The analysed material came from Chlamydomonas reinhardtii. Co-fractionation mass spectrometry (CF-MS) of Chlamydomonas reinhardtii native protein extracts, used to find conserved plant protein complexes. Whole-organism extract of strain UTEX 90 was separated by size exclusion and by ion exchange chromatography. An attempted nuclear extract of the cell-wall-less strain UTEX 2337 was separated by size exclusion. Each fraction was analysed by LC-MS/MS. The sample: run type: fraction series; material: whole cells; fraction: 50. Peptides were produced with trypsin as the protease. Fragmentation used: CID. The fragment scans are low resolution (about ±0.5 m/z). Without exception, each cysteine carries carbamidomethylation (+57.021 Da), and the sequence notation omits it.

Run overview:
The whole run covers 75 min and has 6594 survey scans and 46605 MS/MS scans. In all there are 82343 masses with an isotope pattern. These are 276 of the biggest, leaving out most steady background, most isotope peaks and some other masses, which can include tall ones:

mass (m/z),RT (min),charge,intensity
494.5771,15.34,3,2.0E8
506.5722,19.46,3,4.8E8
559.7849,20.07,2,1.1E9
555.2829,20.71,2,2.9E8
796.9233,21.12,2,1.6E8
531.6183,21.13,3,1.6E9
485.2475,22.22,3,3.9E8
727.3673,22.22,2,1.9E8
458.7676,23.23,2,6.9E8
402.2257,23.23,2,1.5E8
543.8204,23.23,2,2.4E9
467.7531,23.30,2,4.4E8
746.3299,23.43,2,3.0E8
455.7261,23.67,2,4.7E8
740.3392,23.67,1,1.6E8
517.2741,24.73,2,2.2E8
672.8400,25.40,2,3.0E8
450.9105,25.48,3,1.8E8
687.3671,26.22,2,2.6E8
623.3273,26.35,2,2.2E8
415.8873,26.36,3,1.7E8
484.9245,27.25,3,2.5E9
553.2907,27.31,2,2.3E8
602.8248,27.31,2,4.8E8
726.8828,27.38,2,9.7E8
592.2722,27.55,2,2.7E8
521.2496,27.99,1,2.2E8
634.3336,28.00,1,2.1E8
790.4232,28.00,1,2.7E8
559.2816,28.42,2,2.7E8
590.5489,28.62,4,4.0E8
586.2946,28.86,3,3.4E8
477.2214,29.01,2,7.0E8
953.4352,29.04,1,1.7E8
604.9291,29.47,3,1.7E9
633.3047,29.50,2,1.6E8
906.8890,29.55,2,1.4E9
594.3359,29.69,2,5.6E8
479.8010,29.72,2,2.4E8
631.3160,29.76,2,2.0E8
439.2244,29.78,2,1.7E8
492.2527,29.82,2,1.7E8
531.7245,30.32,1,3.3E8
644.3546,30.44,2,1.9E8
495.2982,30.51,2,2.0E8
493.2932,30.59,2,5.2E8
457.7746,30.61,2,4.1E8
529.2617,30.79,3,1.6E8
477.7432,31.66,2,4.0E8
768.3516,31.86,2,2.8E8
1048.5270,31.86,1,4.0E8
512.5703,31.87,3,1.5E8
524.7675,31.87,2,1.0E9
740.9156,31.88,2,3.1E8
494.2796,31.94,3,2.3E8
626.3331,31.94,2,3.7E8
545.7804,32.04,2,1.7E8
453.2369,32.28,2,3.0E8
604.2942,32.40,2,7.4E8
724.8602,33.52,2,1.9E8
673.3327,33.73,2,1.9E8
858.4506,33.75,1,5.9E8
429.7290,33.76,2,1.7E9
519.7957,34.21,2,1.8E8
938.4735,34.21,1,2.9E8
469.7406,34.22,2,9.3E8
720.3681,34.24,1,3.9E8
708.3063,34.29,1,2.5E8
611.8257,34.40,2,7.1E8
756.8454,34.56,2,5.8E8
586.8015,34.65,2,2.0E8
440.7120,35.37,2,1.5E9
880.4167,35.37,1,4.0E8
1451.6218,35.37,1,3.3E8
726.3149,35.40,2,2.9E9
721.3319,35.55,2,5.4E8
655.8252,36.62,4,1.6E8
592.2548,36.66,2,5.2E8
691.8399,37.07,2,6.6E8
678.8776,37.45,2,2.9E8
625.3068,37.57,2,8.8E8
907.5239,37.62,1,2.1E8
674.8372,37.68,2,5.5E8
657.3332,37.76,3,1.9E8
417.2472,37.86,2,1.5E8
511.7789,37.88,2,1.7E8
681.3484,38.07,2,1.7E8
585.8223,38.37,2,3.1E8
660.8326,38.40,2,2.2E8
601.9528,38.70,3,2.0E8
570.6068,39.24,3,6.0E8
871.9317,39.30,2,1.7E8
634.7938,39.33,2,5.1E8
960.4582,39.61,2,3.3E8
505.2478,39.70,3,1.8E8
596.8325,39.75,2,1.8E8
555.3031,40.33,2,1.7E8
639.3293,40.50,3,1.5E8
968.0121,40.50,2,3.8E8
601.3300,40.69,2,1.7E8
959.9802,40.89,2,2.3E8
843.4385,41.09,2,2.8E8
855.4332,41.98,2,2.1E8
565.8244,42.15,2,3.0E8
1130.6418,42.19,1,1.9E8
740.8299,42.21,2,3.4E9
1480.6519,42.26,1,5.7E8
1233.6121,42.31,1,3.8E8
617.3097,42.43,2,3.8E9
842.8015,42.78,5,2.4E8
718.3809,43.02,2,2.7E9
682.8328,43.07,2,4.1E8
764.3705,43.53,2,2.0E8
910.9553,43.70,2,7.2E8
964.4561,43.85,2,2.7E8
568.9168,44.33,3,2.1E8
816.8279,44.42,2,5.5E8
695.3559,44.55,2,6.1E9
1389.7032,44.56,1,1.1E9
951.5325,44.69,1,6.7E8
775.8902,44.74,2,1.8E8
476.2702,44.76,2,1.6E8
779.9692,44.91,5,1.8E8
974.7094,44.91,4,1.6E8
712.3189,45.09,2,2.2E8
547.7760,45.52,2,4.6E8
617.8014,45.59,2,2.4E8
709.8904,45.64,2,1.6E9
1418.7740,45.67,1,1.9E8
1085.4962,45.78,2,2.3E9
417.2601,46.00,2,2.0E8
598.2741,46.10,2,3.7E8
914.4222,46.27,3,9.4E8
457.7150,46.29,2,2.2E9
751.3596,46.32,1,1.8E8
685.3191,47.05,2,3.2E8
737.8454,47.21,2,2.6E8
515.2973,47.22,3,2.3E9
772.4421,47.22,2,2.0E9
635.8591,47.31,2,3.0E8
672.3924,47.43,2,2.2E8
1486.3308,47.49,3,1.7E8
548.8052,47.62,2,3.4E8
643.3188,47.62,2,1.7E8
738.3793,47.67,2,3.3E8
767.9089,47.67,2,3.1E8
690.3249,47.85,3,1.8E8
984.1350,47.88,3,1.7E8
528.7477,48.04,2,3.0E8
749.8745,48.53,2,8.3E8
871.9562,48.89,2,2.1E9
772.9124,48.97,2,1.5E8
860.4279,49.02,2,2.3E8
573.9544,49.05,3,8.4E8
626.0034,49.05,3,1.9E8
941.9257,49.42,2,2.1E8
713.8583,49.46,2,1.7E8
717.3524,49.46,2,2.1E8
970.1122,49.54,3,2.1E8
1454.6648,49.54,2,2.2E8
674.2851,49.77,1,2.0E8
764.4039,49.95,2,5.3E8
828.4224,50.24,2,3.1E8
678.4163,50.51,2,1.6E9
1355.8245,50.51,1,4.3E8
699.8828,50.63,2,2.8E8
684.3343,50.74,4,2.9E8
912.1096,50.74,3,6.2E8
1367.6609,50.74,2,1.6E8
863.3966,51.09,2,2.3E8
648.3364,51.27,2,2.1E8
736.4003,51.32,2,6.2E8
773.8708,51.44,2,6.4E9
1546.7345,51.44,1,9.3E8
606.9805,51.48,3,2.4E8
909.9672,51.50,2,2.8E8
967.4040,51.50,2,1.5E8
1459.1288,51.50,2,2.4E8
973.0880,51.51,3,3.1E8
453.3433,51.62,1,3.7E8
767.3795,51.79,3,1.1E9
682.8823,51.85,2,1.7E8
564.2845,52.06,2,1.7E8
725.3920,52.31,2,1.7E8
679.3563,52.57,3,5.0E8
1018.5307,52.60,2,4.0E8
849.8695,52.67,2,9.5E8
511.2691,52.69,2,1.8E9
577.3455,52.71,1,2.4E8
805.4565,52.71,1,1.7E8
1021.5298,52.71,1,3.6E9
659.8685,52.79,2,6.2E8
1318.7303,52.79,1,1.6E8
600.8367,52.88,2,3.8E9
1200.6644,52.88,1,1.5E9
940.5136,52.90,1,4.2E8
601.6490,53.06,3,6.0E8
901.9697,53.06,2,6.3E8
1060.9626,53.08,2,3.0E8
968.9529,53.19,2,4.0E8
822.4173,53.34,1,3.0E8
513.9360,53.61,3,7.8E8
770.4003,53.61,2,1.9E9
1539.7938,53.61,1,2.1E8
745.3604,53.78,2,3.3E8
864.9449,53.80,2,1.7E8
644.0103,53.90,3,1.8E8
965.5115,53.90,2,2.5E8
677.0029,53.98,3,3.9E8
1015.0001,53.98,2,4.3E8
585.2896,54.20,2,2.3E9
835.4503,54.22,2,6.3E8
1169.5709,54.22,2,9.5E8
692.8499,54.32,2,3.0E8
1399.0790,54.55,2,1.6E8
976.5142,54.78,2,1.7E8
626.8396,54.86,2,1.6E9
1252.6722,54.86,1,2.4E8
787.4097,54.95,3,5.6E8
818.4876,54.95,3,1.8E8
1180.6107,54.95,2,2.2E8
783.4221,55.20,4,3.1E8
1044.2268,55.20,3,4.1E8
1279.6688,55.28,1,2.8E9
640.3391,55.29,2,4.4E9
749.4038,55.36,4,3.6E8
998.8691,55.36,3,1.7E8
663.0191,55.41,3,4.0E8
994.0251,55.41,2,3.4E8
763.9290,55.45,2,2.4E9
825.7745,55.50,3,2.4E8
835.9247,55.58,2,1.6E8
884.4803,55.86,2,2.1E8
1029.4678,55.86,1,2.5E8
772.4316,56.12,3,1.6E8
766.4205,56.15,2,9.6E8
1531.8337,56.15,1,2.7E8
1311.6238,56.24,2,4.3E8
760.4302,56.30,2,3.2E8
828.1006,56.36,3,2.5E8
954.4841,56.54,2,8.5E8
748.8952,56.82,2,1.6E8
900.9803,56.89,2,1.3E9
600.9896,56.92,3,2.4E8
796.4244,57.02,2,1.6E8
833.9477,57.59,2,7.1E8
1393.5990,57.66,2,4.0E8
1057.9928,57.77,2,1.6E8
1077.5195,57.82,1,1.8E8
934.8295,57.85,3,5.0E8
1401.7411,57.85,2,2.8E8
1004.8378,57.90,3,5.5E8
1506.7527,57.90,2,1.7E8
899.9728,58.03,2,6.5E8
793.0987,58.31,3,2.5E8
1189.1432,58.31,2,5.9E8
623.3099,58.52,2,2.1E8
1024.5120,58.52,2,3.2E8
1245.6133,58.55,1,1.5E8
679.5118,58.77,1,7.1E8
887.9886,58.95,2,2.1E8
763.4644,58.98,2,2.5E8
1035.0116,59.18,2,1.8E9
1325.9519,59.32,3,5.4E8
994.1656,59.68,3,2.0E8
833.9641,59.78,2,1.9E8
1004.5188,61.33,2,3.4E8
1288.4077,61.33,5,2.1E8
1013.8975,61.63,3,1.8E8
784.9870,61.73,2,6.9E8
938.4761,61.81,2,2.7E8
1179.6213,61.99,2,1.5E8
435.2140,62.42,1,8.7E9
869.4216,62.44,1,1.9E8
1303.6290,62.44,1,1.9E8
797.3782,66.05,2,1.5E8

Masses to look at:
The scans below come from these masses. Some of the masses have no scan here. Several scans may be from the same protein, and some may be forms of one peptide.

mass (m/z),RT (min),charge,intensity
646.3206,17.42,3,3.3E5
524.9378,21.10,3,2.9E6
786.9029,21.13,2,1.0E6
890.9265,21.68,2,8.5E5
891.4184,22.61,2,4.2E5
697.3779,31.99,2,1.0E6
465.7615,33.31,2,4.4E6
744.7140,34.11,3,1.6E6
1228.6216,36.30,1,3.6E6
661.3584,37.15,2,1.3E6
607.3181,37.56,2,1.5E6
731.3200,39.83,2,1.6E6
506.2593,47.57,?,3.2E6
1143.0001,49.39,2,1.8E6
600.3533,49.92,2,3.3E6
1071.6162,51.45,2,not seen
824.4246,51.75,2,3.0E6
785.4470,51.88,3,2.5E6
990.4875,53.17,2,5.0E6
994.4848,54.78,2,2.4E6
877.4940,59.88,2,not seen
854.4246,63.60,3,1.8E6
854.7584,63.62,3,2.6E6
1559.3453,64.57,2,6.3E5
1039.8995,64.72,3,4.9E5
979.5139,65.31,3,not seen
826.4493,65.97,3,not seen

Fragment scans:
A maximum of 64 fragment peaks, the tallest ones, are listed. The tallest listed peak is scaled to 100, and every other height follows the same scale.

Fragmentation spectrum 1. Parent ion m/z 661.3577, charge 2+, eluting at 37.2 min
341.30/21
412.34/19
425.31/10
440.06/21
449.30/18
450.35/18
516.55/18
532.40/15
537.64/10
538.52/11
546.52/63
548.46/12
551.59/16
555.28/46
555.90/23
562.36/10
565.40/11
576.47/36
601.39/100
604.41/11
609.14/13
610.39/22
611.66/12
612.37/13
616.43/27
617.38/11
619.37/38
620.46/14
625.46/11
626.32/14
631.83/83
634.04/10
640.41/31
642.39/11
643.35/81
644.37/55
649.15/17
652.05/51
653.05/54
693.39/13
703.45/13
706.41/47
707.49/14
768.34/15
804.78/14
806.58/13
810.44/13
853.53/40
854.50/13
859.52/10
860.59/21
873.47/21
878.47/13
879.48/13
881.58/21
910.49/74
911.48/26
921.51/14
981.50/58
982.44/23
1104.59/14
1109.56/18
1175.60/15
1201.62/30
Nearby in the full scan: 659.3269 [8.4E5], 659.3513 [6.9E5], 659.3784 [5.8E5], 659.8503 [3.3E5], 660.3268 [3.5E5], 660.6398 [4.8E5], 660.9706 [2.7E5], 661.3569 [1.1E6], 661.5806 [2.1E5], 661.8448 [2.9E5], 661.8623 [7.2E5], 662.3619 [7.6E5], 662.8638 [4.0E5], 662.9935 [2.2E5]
Fragment ions: b3 = 341.30, b4 = 412.34, y5 = 449.30, y12²⁺ = 555.28, y6 = 562.36, b6 = 616.43, b6 iso1 = 617.38, y7 = 619.37, y7 iso1 = 620.46, precursor-H2O²⁺ = 652.05, b7 = 703.45, y8 = 706.41, y8 iso1 = 707.49, y9 = 853.53, y9 iso1 = 854.50, b9 = 873.47, y10 = 910.49, y10 iso1 = 911.48, y11 = 981.50, y11 iso1 = 982.44, y12 = 1109.56, b13 = 1175.60
First choice: VLQAGFSGLSGGTK
Match probability: 99%
Competing matches: nothing close

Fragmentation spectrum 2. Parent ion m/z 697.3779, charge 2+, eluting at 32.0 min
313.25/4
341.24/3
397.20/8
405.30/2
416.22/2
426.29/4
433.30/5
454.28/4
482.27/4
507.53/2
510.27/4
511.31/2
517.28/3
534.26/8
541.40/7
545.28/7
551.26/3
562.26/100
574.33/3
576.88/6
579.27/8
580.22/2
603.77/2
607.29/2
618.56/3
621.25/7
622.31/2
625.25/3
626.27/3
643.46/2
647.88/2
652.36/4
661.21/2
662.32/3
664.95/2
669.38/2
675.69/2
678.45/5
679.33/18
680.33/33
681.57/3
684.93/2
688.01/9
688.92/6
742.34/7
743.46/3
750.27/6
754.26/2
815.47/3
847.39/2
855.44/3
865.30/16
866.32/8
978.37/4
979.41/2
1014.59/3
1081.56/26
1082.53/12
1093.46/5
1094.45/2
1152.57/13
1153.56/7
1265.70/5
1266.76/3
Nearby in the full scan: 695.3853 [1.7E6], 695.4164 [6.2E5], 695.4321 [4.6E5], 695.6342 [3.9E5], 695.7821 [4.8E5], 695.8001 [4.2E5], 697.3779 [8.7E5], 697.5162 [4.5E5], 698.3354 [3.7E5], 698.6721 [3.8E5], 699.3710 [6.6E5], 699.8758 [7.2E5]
Fragment ions: b3 = 313.25, y4 = 482.27, y9²⁺ = 541.40, y5-NH3 = 562.26, y10²⁺ = 576.88, y5 = 579.27, y5 iso1 = 580.22, b6 = 652.36, y6 = 742.34, y6 iso1 = 743.46, b7 = 815.47, y7 = 855.44, y9 = 1081.56, y9 iso1 = 1082.53, y10 = 1152.57, y10 iso1 = 1153.56, y11 = 1265.70, y11 iso1 = 1266.76
First choice: KIAPELYPYGSR
Match probability: 99%
Competing matches: nothing close

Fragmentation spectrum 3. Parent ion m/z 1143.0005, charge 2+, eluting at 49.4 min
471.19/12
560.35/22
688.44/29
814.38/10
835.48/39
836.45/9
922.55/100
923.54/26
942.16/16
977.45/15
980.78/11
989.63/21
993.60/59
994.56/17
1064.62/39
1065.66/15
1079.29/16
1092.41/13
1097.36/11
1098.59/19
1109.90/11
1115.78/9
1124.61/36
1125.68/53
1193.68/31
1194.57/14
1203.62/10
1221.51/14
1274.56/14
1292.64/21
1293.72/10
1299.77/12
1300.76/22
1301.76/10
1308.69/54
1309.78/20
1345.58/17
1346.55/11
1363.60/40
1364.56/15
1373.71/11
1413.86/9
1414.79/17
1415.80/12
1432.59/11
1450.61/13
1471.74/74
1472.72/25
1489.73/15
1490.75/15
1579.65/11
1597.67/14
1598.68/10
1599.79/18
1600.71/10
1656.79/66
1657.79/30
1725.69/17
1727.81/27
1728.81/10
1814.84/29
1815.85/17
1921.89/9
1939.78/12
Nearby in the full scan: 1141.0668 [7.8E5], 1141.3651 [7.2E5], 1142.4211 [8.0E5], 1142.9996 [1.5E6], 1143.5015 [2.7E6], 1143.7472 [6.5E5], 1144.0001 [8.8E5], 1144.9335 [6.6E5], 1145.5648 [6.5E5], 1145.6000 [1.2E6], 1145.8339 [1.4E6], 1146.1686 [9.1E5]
Fragment ions: b3 = 471.19, y5 = 560.35, y6 = 688.44, b7 = 814.38, y7 = 835.48, y7 iso1 = 836.45, y8 = 922.55, y8 iso1 = 923.54, b8 = 977.45, y18²⁺ = 989.63, y9 = 993.60, y9 iso1 = 994.56, y10 = 1064.62, y10 iso1 = 1065.66, b9 = 1092.41, y11 = 1193.68, y11 iso1 = 1194.57, b10 = 1221.51, b11-H2O = 1274.56, b11 = 1292.64, b11 iso1 = 1293.72, y12 = 1308.69, y12 iso1 = 1309.78, b12-H2O = 1345.58, b12 = 1363.60, b12 iso1 = 1364.56, b13-H2O = 1432.59, b13 = 1450.61, y13 = 1471.74, y13 iso1 = 1472.72, b14-H2O = 1579.65, b14 = 1597.67, b14 iso1 = 1598.68, y14 = 1599.79, y14 iso1 = 1600.71, y15 = 1656.79, y15 iso1 = 1657.79, b15 = 1725.69, y16 = 1727.81, y16 iso1 = 1728.81, y17 = 1814.84, y17 iso1 = 1815.85, b17-H2O = 1921.89, b17 = 1939.78
First choice: CFYSAGQYDEAASFQTLNGR
Match probability: 99%
Competing matches: nothing close

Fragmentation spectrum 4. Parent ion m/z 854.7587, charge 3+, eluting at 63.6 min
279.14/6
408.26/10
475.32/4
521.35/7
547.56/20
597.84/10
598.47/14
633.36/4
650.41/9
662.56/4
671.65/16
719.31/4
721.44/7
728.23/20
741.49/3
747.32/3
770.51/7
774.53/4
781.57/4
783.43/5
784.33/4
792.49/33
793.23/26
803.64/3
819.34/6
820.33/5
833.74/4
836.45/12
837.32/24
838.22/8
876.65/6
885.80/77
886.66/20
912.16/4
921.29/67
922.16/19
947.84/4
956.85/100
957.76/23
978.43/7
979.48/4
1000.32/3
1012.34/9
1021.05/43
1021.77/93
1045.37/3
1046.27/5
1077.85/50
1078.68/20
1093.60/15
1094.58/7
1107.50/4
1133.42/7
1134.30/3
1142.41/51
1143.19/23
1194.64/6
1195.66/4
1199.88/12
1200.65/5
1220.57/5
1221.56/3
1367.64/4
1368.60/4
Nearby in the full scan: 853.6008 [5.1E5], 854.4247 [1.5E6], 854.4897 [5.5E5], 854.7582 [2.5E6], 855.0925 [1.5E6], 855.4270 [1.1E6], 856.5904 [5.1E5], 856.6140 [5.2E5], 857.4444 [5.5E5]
Fragment ions: b2 = 279.14, b3 = 408.26, b4 = 521.35, y9²⁺ = 547.56, y10²⁺ = 597.84, y5 = 633.36, b5 = 650.41, y11²⁺ = 671.65, b6 = 721.44, y12²⁺ = 728.23, y6 = 770.51, b7 or y13²⁺ = 792.49, y14²⁺ = 885.80, y15²⁺ = 921.29, y16²⁺ = 956.85, b8 = 978.43, b8 iso1 = 979.48, y17-H2O²⁺ = 1012.34, y17²⁺ = 1021.05, y18²⁺ = 1077.85, y9 = 1093.60, y9 iso1 = 1094.58, b9 = 1107.50, y19²⁺ = 1142.41, y10 = 1194.64, y10 iso1 = 1195.66, y20²⁺ = 1199.88, b10 = 1220.57, b10 iso1 = 1221.56, b11 = 1367.64, b11 iso1 = 1368.60
First choice: YDELEAAWELFTPLLHEIESR as its M+1 isotope
Match probability: 99%
Competing matches: nothing close

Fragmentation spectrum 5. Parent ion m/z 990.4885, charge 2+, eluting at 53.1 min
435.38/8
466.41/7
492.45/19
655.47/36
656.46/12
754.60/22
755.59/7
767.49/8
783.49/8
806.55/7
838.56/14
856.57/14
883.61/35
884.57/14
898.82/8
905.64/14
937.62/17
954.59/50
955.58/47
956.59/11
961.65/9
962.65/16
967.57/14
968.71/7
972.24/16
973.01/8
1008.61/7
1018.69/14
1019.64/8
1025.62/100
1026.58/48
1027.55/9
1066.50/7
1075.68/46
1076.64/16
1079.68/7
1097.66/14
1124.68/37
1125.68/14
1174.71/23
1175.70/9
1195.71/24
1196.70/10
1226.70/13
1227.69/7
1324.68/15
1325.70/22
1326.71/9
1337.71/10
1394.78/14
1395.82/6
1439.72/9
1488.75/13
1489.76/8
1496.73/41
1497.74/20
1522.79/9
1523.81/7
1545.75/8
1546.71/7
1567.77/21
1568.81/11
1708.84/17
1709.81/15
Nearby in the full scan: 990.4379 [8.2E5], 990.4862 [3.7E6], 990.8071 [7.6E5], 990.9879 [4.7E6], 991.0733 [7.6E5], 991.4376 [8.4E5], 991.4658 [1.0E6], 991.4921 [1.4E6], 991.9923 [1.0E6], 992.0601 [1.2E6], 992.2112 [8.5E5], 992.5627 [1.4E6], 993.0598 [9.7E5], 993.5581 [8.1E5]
Fragment ions: y3 = 435.38, b5-H2O = 466.41, y4 = 492.45, y5 = 655.47, y6 = 754.60, y6 iso1 = 755.59, b8-H2O = 767.49, b9-H2O = 838.56, b9 = 856.57, y7 = 883.61, y7 iso1 = 884.57, b10-H2O or y8-NH3 = 937.62, y8 = 954.59, y9 = 1025.62, b12-H2O = 1079.68, b12 = 1097.66, y10 = 1124.68, y10 iso1 = 1125.68, y11 = 1195.71, y11 iso1 = 1196.70, b13 = 1226.70, b13 iso1 = 1227.69, y12 = 1324.68, b14 = 1325.70, b14 iso1 = 1326.71, y13 = 1439.72, b15 = 1488.75, b15 iso1 = 1489.76, y14 = 1496.73, y14 iso1 = 1497.74, b16 = 1545.75, b16 iso1 = 1546.71, y15 = 1567.77, y15 iso1 = 1568.81, b17 = 1708.84, b17 iso1 = 1709.81
First choice: EGLLAGDEAVAAEVYGYPR
Match probability: 99%
Competing matches: nothing close

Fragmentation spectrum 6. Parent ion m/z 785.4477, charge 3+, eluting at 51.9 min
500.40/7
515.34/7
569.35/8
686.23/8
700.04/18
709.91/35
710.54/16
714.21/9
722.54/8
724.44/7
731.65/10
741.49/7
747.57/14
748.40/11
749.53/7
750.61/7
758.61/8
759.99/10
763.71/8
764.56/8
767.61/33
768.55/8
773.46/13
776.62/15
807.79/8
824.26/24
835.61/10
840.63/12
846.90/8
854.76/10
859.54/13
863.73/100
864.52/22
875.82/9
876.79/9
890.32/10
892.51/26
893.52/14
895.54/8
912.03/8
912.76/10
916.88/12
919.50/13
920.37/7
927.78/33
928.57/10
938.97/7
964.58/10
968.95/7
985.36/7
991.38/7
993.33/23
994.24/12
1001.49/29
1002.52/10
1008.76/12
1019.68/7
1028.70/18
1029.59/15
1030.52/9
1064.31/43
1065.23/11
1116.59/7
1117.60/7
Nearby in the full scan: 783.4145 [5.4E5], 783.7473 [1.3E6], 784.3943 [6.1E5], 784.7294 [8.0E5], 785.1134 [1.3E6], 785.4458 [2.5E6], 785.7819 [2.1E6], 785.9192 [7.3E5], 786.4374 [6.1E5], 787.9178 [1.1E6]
Fragment ions: b5 = 500.40, y9²⁺ = 515.34, y20³⁺ = 686.23, y21³⁺ = 709.91, b15²⁺ = 731.65, b16²⁺ = 759.99, y7 = 835.61, y17²⁺ = 863.73, b18²⁺ = 890.32, y8 = 892.51, y8 iso1 = 893.52, y18²⁺ = 927.78, y19²⁺ = 993.33, y20-H2O²⁺ = 1019.68, y20²⁺ = 1028.70, y21²⁺ = 1064.31, y10 = 1116.59
First choice: ILAAMKPGATLGLSHGFLLGVMR as its M+1 isotope
Match probability: 99%
Competing matches: nothing close

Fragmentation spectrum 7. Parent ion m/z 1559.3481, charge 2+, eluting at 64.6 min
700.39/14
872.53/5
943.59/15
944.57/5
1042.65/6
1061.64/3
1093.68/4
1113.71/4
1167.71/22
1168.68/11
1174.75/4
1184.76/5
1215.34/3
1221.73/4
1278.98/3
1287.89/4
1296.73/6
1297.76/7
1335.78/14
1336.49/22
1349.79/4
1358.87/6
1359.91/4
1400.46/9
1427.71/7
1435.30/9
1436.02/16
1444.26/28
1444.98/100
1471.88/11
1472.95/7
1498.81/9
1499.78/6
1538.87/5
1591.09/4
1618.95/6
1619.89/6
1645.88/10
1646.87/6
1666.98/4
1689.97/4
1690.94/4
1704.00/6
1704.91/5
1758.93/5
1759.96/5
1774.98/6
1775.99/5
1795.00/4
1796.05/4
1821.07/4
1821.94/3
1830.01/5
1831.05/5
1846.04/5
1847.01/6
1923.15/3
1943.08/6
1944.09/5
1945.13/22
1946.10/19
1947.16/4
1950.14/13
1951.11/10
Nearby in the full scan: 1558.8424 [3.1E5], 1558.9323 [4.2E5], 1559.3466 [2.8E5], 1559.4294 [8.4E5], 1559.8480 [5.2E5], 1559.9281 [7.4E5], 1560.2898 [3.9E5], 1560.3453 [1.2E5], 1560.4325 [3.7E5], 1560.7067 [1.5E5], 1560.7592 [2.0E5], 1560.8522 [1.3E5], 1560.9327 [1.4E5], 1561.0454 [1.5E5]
Fragment ions: b9 = 1061.64, y11 = 1167.71, y11 iso1 = 1168.68, b10 = 1174.75, b11 = 1287.89, y12 = 1296.73, b12 = 1358.87, b12 iso1 = 1359.91, y13 = 1427.71, b13 = 1471.88, b13 iso1 = 1472.95, y14 = 1498.81, y14 iso1 = 1499.78, b14 = 1618.95, b14 iso1 = 1619.89, y15 = 1645.88, y15 iso1 = 1646.87, b15 = 1689.97, b15 iso1 = 1690.94, y16 = 1758.93, y16 iso1 = 1759.96, b16 = 1821.07, b16 iso1 = 1821.94, y17 = 1830.01, y17 iso1 = 1831.05, y18 = 1943.08, y18 iso1 = 1944.09, b17 = 1950.14, b17 iso1 = 1951.11
First choice: DVIQNHLLQILALFAMEPPVSLAAEDIR as its M+1 isotope
Match probability: 90%
Competing matches: nothing close

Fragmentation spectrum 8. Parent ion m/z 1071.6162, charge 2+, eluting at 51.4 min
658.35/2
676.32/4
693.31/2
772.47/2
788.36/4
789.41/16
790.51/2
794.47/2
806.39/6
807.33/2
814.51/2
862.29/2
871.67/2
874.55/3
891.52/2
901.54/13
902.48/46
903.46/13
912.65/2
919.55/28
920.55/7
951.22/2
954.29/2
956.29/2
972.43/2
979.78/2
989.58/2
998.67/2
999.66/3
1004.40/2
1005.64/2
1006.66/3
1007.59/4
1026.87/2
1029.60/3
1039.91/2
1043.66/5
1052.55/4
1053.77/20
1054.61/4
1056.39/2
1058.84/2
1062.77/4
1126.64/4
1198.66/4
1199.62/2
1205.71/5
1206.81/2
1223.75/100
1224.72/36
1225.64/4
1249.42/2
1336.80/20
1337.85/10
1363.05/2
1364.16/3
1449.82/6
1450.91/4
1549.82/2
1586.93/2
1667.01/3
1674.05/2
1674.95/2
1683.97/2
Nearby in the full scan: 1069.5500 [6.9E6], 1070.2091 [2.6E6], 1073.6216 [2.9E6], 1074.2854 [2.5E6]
Fragment ions: b7-NH3 = 676.32, y8 = 772.47, b8-H2O = 788.36, b8-NH3 = 789.41, b8-NH3 iso1 = 790.51, b8 = 806.39, b8 iso1 = 807.33, y9 = 871.67, b9-H2O = 901.54, b9-NH3 = 902.48, b9-NH3 iso1 = 903.46, b9 = 919.55, b9 iso1 = 920.55, y20²⁺ = 951.22, b10-NH3 = 999.66, y21²⁺ = 1007.59, y11 = 1029.60, precursor-H2O²⁺ = 1062.77, y12 = 1126.64, y13-H2O = 1205.71, y13-H2O iso1 = 1206.81, y13 = 1223.75, y13 iso1 = 1224.72, y14 = 1336.80, y14 iso1 = 1337.85, y15 = 1449.82, y15 iso1 = 1450.91, y16 = 1586.93, b17-NH3 = 1667.01, y17 = 1674.05, y17 iso1 = 1674.95, b17 = 1683.97
First choice: QLGAVSHLLPPGTVEAIGIAAK
Match probability: 99%
Competing matches: nothing close

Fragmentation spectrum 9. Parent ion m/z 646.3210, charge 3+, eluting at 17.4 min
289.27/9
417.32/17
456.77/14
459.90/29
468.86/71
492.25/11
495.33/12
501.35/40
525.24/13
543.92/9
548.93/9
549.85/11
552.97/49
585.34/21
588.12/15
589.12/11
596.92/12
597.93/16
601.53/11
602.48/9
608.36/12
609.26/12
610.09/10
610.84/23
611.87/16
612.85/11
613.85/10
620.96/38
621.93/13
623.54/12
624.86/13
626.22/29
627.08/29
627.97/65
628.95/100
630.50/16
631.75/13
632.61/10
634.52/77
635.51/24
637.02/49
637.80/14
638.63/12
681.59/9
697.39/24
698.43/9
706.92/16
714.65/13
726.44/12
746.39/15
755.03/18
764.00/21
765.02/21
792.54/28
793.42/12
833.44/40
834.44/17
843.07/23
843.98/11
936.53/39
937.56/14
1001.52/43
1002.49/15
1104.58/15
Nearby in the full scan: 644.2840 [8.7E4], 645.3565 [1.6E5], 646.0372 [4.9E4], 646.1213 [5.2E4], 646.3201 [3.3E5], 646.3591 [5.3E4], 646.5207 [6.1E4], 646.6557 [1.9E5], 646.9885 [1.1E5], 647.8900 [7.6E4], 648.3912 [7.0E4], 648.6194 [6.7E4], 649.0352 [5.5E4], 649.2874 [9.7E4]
Fragment ions: b9²⁺ = 417.32, b10-H2O²⁺ = 456.77, y10²⁺ = 468.86, b11²⁺ = 501.35, y5 = 525.24, b12²⁺ = 549.85, y12²⁺ = 552.97, b13²⁺ = 585.34, y6-NH3 = 609.26, b14²⁺ = 620.96, y6 = 626.22, y14²⁺ = 631.75, y7 = 697.39, y7 iso1 = 698.43, b16²⁺ = 706.92, b8 = 746.39, b17-H2O²⁺ = 755.03, b17²⁺ = 764.00, b18²⁺ = 792.54, b9 = 833.44, b9 iso1 = 834.44, b19²⁺ = 843.07, y10 = 936.53, y10 iso1 = 937.56, b11 = 1001.52, b11 iso1 = 1002.49, y12 = 1104.58
First choice: RGTSSVSASPAPAAATNGTPH
Match probability: 99%
Competing matches: nothing close

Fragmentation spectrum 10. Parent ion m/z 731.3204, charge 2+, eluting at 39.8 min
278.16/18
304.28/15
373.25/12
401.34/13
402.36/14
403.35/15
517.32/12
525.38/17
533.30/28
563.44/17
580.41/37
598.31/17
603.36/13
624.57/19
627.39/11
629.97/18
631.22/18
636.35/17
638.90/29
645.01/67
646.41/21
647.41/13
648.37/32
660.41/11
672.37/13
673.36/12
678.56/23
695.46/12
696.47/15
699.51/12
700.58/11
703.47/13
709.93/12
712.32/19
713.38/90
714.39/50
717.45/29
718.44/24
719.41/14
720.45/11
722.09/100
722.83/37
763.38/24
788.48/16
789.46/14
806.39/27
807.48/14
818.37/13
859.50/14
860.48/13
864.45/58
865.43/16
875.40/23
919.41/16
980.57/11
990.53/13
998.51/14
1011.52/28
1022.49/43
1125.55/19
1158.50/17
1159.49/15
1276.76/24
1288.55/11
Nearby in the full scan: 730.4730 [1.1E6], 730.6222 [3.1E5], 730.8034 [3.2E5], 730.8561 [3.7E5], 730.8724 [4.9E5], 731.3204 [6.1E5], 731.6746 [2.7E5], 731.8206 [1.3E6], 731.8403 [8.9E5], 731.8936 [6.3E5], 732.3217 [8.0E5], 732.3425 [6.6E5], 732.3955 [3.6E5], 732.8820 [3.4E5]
Fragment ions: y2 = 304.28, y9²⁺ = 563.44, b4 = 598.31, y10²⁺ = 645.01, y5 = 648.37, precursor-H2O²⁺ = 722.09, y6 = 763.38, y7 = 864.45, y7 iso1 = 865.43, y8 = 1011.52, y9 = 1125.55, b9 = 1158.50, b9 iso1 = 1159.49, y10 = 1288.55
First choice: (+42.01)-MYNFTDSKEER
Match probability: 99%
Competing matches: nothing close

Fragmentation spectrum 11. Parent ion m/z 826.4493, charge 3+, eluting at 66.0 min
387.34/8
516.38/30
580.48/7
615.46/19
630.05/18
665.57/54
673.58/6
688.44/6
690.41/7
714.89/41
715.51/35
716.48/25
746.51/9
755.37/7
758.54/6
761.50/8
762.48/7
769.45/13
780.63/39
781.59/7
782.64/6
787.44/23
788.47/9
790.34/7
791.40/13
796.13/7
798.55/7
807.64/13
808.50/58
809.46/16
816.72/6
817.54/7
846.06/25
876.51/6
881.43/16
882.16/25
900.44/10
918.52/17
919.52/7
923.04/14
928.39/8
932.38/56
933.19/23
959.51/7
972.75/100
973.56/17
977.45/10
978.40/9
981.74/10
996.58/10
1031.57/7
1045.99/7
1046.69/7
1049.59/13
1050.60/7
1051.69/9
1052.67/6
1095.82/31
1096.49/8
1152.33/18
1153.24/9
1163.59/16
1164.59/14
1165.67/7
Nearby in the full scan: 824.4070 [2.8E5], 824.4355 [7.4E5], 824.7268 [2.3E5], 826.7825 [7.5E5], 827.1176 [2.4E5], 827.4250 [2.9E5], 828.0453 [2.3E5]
Fragment ions: y3 = 387.34, y4 = 516.38, b11²⁺ = 580.48, y5 = 615.46, b12²⁺ = 630.05, b13²⁺ = 665.57, b14²⁺ = 714.89, y6 = 716.48, b7 = 769.45, b15²⁺ = 780.63, y7 = 787.44, y7 iso1 = 788.47, y14²⁺ = 791.40, b16²⁺ or y16-H2O²⁺ = 846.06, b17²⁺ = 881.43, y8-H2O = 900.44, y8 = 918.52, y8 iso1 = 919.52, b18-H2O²⁺ = 923.04, b18²⁺ = 932.38, b19-H2O²⁺ = 972.75, b19²⁺ = 981.74, b10 = 996.58, y9-H2O = 1031.57, b20²⁺ = 1045.99, y9 = 1049.59, y9 iso1 = 1050.60, b21²⁺ = 1095.82, b22²⁺ = 1152.33
First choice: IPVNPFTAGVYVAVMMATVEVLR
Match probability: 90%
Competing matches: nothing close

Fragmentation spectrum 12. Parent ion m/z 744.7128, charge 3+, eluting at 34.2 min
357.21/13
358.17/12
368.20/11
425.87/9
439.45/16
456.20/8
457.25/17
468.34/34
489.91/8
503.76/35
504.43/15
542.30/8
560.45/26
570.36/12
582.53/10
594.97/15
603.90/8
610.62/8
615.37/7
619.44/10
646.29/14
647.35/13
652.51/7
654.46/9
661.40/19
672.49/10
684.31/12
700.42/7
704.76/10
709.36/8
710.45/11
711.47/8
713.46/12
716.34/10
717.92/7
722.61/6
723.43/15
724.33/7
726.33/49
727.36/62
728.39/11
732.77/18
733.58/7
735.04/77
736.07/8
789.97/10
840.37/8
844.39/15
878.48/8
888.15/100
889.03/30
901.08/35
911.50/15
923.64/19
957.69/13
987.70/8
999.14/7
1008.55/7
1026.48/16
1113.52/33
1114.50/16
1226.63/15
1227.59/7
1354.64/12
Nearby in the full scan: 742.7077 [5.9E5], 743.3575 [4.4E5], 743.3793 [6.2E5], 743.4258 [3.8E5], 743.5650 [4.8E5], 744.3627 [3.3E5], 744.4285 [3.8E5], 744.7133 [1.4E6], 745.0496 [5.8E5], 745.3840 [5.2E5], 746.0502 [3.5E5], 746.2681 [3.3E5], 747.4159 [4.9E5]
Fragment ions: y8²⁺ = 456.20, b9²⁺ = 468.34, b10²⁺ = 503.76, b11²⁺ = 560.45, b12²⁺ = 603.90, b13-H2O²⁺ = 652.51, b6 = 654.46, b13²⁺ = 661.40, b19³⁺ = 672.49, b14²⁺ = 704.76, y6 = 710.45, a7 = 713.46, b7-H2O = 723.43, y15²⁺ = 789.97, b8 = 878.48, b17²⁺ = 901.08, y8 = 911.50, b18²⁺ = 957.69, b19-H2O²⁺ = 999.14, y9 = 1026.48, y10 = 1113.52, y10 iso1 = 1114.50, y11 = 1226.63, y11 iso1 = 1227.59, y13 = 1354.64
First choice: LRAELASHGALSDSNYDITAK
Match probability: 99%
Competing matches: nothing close

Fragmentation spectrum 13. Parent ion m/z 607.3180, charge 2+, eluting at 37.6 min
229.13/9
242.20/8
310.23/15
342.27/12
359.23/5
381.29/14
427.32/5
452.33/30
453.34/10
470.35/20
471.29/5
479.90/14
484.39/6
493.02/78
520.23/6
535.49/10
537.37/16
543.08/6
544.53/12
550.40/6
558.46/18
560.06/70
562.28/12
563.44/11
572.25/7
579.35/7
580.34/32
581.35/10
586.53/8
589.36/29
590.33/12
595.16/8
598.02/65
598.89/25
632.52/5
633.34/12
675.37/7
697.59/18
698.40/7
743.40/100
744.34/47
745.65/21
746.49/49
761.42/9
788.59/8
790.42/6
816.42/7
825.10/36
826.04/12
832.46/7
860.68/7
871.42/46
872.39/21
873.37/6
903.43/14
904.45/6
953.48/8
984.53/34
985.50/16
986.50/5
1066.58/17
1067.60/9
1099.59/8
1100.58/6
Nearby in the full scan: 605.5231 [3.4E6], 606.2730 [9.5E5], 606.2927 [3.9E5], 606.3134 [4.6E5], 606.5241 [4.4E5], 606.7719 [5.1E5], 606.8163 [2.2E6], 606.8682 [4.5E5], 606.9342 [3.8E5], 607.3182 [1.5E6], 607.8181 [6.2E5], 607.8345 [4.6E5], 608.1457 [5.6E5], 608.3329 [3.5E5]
Fragment ions: b2 = 229.13, y2 = 310.23, b3 = 342.27, y3 = 381.29, y4 or b4-H2O = 452.33, b4 = 470.35, b4 iso1 = 471.29, y8²⁺ = 493.02, y9²⁺ = 550.40, y5 = 580.34, y5 iso1 = 581.35, precursor-H2O²⁺ = 598.02, b5 = 633.34, y6 = 743.40, y6 iso1 = 744.34, b6 = 761.42, b7 = 832.46, y7 = 871.42, y7 iso1 = 872.39, b8 = 903.43, b8 iso1 = 904.45, y8 = 984.53, y8 iso1 = 985.50, b9 = 1066.58, b9 iso1 = 1067.60, y9 = 1099.59, y9 iso1 = 1100.58
First choice: LDLQYQAAYK as its M+1 isotope
Match probability: 99%
Competing matches: nothing close

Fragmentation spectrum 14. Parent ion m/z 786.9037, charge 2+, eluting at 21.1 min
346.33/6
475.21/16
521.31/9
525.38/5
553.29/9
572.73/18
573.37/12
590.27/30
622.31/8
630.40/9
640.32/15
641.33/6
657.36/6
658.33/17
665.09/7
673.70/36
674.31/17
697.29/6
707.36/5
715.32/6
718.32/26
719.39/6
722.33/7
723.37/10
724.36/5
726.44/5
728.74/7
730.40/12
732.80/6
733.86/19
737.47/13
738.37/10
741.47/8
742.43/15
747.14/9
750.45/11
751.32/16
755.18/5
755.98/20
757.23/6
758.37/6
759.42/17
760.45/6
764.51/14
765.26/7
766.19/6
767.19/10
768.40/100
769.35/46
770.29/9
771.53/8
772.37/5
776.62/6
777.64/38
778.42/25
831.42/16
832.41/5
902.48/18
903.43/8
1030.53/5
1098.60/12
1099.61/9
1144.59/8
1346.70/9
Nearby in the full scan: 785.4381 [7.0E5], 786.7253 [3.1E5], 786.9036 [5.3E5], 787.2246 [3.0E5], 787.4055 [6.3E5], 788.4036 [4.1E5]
Fragment ions: y3 = 346.33, y4 = 475.21, b5-H2O = 525.38, y10²⁺ = 572.73, y5 = 590.27, y11²⁺ = 630.40, y12²⁺ = 673.70, y6 = 718.32, y6 iso1 = 719.39, y13²⁺ = 730.40, b7 = 742.43, precursor-H2O²⁺ = 777.64, y7 = 831.42, y7 iso1 = 832.41, y8 = 902.48, y8 iso1 = 903.43, y9 = 1030.53, b10 = 1098.60, b10 iso1 = 1099.61, y10 = 1144.59, y12 = 1346.70
First choice: LLSDNQALKDENGR
Match probability: 99%
Competing matches: nothing close

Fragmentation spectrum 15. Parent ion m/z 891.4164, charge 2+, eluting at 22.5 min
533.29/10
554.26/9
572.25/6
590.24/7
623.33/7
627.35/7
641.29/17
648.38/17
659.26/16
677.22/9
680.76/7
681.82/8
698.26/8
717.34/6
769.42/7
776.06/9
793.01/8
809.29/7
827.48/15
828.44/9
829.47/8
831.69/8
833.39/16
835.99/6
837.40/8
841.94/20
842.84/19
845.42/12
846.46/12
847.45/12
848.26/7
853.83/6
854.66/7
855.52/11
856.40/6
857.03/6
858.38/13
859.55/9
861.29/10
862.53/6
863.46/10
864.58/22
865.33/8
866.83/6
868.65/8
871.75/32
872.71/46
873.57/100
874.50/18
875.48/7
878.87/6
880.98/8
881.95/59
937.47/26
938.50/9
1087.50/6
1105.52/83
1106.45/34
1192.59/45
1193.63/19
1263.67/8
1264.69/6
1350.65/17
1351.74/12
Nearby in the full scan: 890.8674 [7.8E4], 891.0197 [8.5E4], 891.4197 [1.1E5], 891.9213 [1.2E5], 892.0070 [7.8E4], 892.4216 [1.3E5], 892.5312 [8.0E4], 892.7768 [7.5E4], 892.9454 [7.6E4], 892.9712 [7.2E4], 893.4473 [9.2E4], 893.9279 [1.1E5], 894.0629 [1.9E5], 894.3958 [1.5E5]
Fragment ions: b7-H2O = 572.25, b7 = 590.24, y14-H2O²⁺ = 623.33, y6 = 627.35, b8-H2O = 659.26, b8 = 677.22, y7 = 698.26, y8 = 769.42, b10-H2O = 827.48, b10-H2O iso1 = 828.44, b10 = 845.42, precursor-H2O²⁺ = 881.95, y10 = 937.47, y10 iso1 = 938.50, y12-H2O = 1087.50, y12 = 1105.52, y12 iso1 = 1106.45, y13 = 1192.59, y13 iso1 = 1193.63, y14 = 1263.67, y14 iso1 = 1264.69, y15 = 1350.65, y15 iso1 = 1351.74
First choice: GTSSVSASPAPAAATN(+0.98)GTPH
Match probability: 85%
Competing matches: nothing close

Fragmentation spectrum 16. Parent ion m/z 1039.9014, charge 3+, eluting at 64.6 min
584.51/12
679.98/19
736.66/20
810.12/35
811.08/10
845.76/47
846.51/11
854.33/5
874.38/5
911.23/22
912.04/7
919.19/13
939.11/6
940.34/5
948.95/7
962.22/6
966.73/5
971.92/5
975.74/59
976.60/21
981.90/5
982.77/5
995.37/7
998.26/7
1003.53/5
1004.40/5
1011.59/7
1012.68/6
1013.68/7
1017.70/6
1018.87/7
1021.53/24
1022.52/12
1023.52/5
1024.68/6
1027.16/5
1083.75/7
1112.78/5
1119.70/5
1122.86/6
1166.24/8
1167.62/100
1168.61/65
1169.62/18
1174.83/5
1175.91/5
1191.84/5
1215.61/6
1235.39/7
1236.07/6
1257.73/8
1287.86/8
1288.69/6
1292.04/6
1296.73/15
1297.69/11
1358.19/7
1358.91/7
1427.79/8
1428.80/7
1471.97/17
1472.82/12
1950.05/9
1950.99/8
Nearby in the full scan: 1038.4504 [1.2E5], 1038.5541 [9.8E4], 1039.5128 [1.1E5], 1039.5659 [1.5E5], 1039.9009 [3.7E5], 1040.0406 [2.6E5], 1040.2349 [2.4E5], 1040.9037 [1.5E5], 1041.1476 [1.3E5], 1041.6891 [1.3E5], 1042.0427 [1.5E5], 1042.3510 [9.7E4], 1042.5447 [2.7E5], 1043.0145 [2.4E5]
Fragment ions: y11²⁺ = 584.51, b12²⁺ = 679.98, b13²⁺ = 736.66, b14²⁺ = 810.12, b15²⁺ = 845.76, y8 = 874.38, b16²⁺ = 911.23, b17-H2O²⁺ = 966.73, b17²⁺ = 975.74, y20-H2O²⁺ = 1083.75, y11 = 1167.62, y11 iso1 = 1168.61, b10 = 1174.83, b23²⁺ = 1257.73, b11 = 1287.86, b11 iso1 = 1288.69, y12 = 1296.73, y12 iso1 = 1297.69, b12 = 1358.91, y13 = 1427.79, y13 iso1 = 1428.80, b13 or b27²⁺ = 1471.97, b17 = 1950.05, b17 iso1 = 1950.99
First choice: DVIQNHLLQILALFAMEPPVSLAAEDIR as its M+1 isotope
Match probability: 90%
Competing matches: nothing close

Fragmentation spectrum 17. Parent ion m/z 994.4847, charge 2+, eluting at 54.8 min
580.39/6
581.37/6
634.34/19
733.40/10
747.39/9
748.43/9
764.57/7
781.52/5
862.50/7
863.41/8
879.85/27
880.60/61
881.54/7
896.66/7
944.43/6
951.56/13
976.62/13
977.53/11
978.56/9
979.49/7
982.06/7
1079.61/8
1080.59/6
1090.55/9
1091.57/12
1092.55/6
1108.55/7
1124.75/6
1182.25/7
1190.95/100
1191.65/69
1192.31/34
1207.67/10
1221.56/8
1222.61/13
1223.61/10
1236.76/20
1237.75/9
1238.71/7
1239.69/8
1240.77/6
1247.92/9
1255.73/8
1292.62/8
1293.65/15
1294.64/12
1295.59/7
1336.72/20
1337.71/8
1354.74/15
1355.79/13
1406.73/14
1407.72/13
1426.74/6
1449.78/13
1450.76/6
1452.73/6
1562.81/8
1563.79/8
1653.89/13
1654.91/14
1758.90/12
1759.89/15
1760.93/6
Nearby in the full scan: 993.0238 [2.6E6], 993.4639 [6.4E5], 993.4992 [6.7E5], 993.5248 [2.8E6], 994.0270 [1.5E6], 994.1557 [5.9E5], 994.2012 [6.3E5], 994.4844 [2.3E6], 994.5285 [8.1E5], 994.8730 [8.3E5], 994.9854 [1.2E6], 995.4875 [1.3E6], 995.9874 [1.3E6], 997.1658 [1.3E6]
Fragment ions: y6 or b5-H2O = 634.34, y7 = 733.40, b6 = 781.52, y8-H2O = 862.50, y8 = 880.60, y9 = 951.56, y10 = 1079.61, b9-H2O = 1090.55, b9-NH3 = 1091.57, b9-NH3 iso1 = 1092.55, b9 = 1108.55, y11 = 1207.67, b10 = 1255.73, y12 = 1336.72, b11 = 1354.74, b11 iso1 = 1355.79, y13 = 1449.78, y13 iso1 = 1450.76, b12-NH3 = 1452.73, y14 = 1562.81, y14 iso1 = 1563.79
First choice: FDYIIEQQAFVDIDSGK
Match probability: 99%
Competing matches: nothing close

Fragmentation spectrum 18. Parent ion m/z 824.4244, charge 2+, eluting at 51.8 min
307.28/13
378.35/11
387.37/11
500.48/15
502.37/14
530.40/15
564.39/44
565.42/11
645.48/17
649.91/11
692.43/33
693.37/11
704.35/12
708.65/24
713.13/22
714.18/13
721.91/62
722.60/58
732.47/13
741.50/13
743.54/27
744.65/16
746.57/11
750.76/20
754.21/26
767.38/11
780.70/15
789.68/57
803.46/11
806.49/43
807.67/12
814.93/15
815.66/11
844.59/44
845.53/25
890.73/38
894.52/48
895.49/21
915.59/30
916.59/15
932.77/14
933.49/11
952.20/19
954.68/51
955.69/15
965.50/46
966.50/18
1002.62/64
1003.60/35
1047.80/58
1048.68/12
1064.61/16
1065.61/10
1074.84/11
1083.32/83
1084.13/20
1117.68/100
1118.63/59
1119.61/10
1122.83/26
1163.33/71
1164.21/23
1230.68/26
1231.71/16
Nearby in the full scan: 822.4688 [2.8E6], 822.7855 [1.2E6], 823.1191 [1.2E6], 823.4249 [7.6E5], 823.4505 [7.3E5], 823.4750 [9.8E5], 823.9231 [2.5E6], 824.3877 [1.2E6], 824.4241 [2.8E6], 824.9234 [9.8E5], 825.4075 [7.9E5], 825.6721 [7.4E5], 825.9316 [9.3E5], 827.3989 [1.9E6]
Fragment ions: y3 = 387.37, y4 = 500.48, a5 = 502.37, b5 = 530.40, b6 = 645.48, a7 = 704.35, y13²⁺ = 721.91, b7 = 732.47, y6 = 743.54, y6 iso1 = 744.65, y14²⁺ = 750.76, b8 = 803.46, precursor-H2O²⁺ = 814.93, y7 = 844.59, y7 iso1 = 845.53, y8 = 915.59, y8 iso1 = 916.59, y9 = 1002.62, y9 iso1 = 1003.60, y10 = 1117.68, y10 iso1 = 1118.63, y11 = 1230.68, y11 iso1 = 1231.71
First choice: FGPDLDSATNELVIR as its M+1 isotope
Match probability: 99%
Competing matches: nothing close

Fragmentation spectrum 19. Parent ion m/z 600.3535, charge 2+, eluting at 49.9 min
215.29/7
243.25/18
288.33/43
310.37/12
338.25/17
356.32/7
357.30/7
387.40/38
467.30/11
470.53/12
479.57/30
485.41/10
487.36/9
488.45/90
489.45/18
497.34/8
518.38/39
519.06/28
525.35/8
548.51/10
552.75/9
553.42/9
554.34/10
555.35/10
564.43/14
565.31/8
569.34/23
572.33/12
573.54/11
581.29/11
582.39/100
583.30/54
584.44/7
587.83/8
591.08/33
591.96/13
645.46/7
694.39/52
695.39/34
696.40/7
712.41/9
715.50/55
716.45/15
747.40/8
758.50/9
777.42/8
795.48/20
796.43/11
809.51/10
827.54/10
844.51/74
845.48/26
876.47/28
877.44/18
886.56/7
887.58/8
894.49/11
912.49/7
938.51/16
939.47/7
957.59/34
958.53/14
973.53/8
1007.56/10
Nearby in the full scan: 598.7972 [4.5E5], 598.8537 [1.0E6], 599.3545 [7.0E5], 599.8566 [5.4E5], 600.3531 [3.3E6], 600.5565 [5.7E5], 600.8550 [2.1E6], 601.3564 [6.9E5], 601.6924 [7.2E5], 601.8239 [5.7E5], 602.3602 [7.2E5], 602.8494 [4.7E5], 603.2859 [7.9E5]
Fragment ions: a2 = 215.29, b2 = 243.25, y2 = 288.33, b3-H2O = 338.25, b3 = 356.32, y3 = 387.40, b4-H2O = 467.30, y8²⁺ = 479.57, b4 = 485.41, y4 = 488.45, y4 iso1 = 489.45, b5-NH3 = 582.39, precursor-H2O²⁺ = 591.08, b6 = 712.41, y6 = 715.50, y6 iso1 = 716.45, b7-H2O = 795.48, b7-H2O iso1 = 796.43, y7-NH3 = 827.54, y7 = 844.51, y7 iso1 = 845.48, b8 = 912.49, y8 = 957.59, y8 iso1 = 958.53
First choice: ELIENLTVLR
Match probability: 99%
Competing matches: nothing close

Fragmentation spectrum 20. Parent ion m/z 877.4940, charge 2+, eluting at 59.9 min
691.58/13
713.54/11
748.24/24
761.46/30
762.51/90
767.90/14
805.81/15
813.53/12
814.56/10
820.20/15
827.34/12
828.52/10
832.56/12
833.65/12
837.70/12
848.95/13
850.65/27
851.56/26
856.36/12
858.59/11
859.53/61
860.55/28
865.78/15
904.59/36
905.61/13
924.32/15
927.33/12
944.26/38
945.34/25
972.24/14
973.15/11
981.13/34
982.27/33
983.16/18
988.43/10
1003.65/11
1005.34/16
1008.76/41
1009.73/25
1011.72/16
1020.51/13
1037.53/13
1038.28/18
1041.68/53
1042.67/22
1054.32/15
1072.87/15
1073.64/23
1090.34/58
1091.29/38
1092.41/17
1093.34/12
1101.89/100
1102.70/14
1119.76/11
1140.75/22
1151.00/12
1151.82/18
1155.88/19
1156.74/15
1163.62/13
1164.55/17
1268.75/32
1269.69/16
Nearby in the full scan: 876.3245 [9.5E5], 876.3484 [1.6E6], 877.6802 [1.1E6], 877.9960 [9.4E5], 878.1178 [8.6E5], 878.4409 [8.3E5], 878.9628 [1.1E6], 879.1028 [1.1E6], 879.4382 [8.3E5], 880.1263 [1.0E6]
Fragment ions: b7 = 713.54, b8-H2O = 832.56, y8 = 904.59, y8 iso1 = 905.61, y9 = 1041.68, y9 iso1 = 1042.67, b11 = 1119.76, y10 = 1140.75, y12 = 1268.75, y12 iso1 = 1269.69
First choice: CVLLGAVHGIVEALFR
Match probability: 99%
Competing matches: nothing close

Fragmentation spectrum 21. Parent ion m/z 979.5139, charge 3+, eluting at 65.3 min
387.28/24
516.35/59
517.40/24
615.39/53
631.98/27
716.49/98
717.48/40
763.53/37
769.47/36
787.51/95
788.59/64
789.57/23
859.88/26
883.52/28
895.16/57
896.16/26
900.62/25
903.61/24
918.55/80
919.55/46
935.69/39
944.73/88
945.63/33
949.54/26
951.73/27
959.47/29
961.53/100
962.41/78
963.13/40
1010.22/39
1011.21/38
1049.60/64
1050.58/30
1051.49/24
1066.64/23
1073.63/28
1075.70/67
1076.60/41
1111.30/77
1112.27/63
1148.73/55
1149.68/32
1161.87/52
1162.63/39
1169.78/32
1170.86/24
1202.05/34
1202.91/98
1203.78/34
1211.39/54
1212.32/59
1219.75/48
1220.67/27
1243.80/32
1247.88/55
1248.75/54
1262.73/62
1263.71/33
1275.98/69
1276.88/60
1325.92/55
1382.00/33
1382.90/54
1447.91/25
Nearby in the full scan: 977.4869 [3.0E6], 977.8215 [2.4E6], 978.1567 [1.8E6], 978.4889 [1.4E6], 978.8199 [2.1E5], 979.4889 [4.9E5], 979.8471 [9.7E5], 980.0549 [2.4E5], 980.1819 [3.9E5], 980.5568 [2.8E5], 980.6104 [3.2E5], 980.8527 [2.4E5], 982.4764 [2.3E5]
Relative to scan 11, the neutral mass is about 459.19 Da heavier. The peaks in common include scan 11's y3, y4, y5, y6, y7, y8 and y9. Shifted by that mass, divided by the ion's charge: scan 11's b12²⁺ to 859.88 (b16²⁺ here), b13²⁺ to 895.16 (b17²⁺ here), b14²⁺ to 944.73 (b18²⁺ here), b15²⁺ to 1010.22 (b19²⁺ here), b17²⁺ to 1111.30 (b21²⁺ here).
Fragment ions: y3 = 387.28, y4 = 516.35, y4 iso1 = 517.40, y5 = 615.39, y6 = 716.49, y6 iso1 = 717.48, b7 = 769.47, y7 = 787.51, b16²⁺ = 859.88, b8 = 883.52, b17²⁺ = 895.16, y8-H2O = 900.62, y8 = 918.55, y8 iso1 = 919.55, b18²⁺ = 944.73, b19²⁺ = 1010.22, y9 = 1049.60, y9 iso1 = 1050.58, b20-H2O²⁺ = 1066.64, b20²⁺ = 1075.70, b21²⁺ = 1111.30, y10 = 1148.73, y10 iso1 = 1149.68, b22²⁺ = 1161.87, b23²⁺ = 1211.39, y11 = 1219.75, y11 iso1 = 1220.67, b24²⁺ = 1275.98, b26²⁺ = 1382.00
First choice: DESKIPVNPFTAGVYVAVMMATVEVLR
Match probability: 90%
Competing matches: nothing close

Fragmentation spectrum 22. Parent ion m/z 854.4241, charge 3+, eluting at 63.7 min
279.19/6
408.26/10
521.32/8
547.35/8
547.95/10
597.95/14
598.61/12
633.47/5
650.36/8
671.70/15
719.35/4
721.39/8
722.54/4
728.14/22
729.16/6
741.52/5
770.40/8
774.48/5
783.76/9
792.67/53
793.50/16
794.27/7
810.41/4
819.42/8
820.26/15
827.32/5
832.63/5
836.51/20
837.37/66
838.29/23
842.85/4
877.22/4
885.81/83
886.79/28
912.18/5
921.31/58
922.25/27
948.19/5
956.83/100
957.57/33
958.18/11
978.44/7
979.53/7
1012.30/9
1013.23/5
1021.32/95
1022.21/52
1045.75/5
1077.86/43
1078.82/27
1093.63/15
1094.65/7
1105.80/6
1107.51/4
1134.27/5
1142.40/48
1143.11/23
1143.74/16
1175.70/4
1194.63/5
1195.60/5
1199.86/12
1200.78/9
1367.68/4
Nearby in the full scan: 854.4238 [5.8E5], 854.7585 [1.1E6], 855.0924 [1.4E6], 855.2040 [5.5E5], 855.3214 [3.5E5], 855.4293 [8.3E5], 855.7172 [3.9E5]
Fragment ions: b2 = 279.19, b3 = 408.26, b4 = 521.32, y9²⁺ = 547.35, y10²⁺ = 597.95, y5 = 633.47, b5 = 650.36, y11²⁺ = 671.70, b6 = 721.39, b6 iso1 = 722.54, y12²⁺ = 728.14, y6 = 770.40, y13²⁺ = 792.67, y14²⁺ = 885.81, y15²⁺ = 921.31, y16²⁺ = 956.83, b8 = 978.44, y17-H2O²⁺ = 1012.30, y17²⁺ = 1021.32, y18²⁺ = 1077.86, y9 = 1093.63, y9 iso1 = 1094.65, b9 = 1107.51, y19²⁺ = 1142.40, y10 = 1194.63, y10 iso1 = 1195.60, y20²⁺ = 1199.86, b11 = 1367.68
First choice: YDELEAAWELFTPLLHEIESR
Match probability: 99%
Competing matches: nothing close

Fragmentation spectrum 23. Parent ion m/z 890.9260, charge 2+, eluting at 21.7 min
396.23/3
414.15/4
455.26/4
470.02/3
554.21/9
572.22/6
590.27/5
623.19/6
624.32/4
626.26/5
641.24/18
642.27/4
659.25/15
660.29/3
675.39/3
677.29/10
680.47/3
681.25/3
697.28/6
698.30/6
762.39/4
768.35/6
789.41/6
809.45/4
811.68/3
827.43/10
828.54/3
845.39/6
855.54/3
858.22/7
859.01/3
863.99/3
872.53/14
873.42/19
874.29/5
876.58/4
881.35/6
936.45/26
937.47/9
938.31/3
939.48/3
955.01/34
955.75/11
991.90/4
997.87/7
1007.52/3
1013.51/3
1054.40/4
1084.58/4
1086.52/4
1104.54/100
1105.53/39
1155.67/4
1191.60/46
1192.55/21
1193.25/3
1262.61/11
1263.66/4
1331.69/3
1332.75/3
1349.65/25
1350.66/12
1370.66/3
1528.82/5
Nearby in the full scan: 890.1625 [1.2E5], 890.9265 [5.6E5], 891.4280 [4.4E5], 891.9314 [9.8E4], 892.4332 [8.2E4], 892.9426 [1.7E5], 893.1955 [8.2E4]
Against scan 15, this peptide measures about 0.98 Da lighter. Shared peaks include that scan's b7, b8 and b10.
Fragment ions: b5-H2O = 414.15, b7-H2O = 572.22, b7 = 590.27, y6 = 626.26, b8-H2O = 659.25, y15²⁺ = 675.39, b8 = 677.29, y7 = 697.28, y8 = 768.35, b10-H2O = 827.43, b10-H2O iso1 = 828.54, b10 = 845.39, y10 = 936.45, y10 iso1 = 937.47, y11 = 1007.52, b12 = 1013.51, b13 = 1084.58, y12-H2O = 1086.52, y12 = 1104.54, y12 iso1 = 1105.53, b14 = 1155.67, y13 = 1191.60, y13 iso1 = 1192.55, y14 = 1262.61, y14 iso1 = 1263.66, y15-H2O = 1331.69, y15-H2O iso1 = 1332.75, y15 = 1349.65, y15 iso1 = 1350.66, b16 = 1370.66, b18 = 1528.82
First choice: GTSSVSASPAPAAATNGTPH
Match probability: 99%
Competing matches: nothing close

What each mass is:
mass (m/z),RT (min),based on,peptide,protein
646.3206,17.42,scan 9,RGTSSVSASPAPAAATNGTPH,Uncharacterized protein (A0A2K3D4C3)
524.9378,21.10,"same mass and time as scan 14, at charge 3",LLSDNQALKDENGR,Uncharacterized protein (A0A2K3D4C3)
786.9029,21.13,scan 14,LLSDNQALKDENGR,Uncharacterized protein (A0A2K3D4C3)
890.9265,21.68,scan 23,GTSSVSASPAPAAATNGTPH,Uncharacterized protein (A0A2K3D4C3)
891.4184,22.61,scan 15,GTSSVSASPAPAAATN(+0.98)GTPH,Uncharacterized protein (A0A2K3D4C3)
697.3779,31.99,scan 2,KIAPELYPYGSR,Glucose-6-phosphate 1-dehydrogenase (A0A2K3DHV5)
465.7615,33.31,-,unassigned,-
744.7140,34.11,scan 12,LRAELASHGALSDSNYDITAK,Uncharacterized protein (A0A2K3D4C3)
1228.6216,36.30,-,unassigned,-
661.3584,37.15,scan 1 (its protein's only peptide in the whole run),VLQAGFSGLSGGTK,RRP15-like protein (A0A2K3E1Z6) (rests on one peptide)
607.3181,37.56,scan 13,LDLQYQAAYK as its M+1 isotope,Glucose-6-phosphate 1-dehydrogenase (A0A2K3DHV5)
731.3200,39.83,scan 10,(+42.01)-MYNFTDSKEER,Uncharacterized protein (A0A2K3CYC6)
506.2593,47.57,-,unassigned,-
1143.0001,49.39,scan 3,CFYSAGQYDEAASFQTLNGR,Glucose-6-phosphate 1-dehydrogenase (A0A2K3DHV5)
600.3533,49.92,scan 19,ELIENLTVLR,Glucose-6-phosphate 1-dehydrogenase (A0A2K3DHV5)
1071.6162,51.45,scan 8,QLGAVSHLLPPGTVEAIGIAAK,Uncharacterized protein (A0A2K3CYC6)
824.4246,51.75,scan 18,FGPDLDSATNELVIR as its M+1 isotope,Glucose-6-phosphate 1-dehydrogenase (A0A2K3DHV5)
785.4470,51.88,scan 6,ILAAMKPGATLGLSHGFLLGVMR as its M+1 isotope,Acetohydroxy-acid reductoisomerase (A8IAT4)
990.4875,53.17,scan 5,EGLLAGDEAVAAEVYGYPR,Uncharacterized protein (A0A2K3CYC6)
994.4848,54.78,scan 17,FDYIIEQQAFVDIDSGK,Acetohydroxy-acid reductoisomerase (A8IAT4)
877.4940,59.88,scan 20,CVLLGAVHGIVEALFR,Acetohydroxy-acid reductoisomerase (A8IAT4)
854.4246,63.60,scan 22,YDELEAAWELFTPLLHEIESR,Glucose-6-phosphate 1-dehydrogenase (A0A2K3DHV5)
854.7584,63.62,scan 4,YDELEAAWELFTPLLHEIESR as its M+1 isotope,Glucose-6-phosphate 1-dehydrogenase (A0A2K3DHV5)
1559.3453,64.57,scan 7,DVIQNHLLQILALFAMEPPVSLAAEDIR as its M+1 isotope,Glucose-6-phosphate 1-dehydrogenase (A0A2K3DHV5)
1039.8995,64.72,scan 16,DVIQNHLLQILALFAMEPPVSLAAEDIR as its M+1 isotope,Glucose-6-phosphate 1-dehydrogenase (A0A2K3DHV5)
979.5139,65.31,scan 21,DESKIPVNPFTAGVYVAVMMATVEVLR,Acetohydroxy-acid reductoisomerase (A8IAT4)
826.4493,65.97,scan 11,IPVNPFTAGVYVAVMMATVEVLR,Acetohydroxy-acid reductoisomerase (A8IAT4)

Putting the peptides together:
- Scans 2, 3, 4, 7, 13, 16, 18, 19 and 22: 7 peptides of Glucose-6-phosphate 1-dehydrogenase (CHLRE_08g378150v5, A0A2K3DHV5). These scans cover residues 181-200, 285-294, 337-364, 464-478, 505-514 and 540-572 of its 598 residues.
- Scans 5, 8 and 10: 3 peptides of Uncharacterized protein (CHLRE_14g626350v5, A0A2K3CYC6). These scans cover residues 1-11, 43-64 and 123-141 of its 258 residues.
- Scans 6, 11, 17, 20 and 21: 5 peptides of Acetohydroxy-acid reductoisomerase (CHLRE_10g434750v5, A8IAT4). These scans cover residues 168-190, 277-292, 403-429 and 481-497 of its 555 residues.
- Scans 9, 12, 14, 15 and 23: 4 peptides of Uncharacterized protein (CHLRE_12g525150v5, A0A2K3D4C3). These scans cover residues 566-600 and 650-670 of its 670 residues.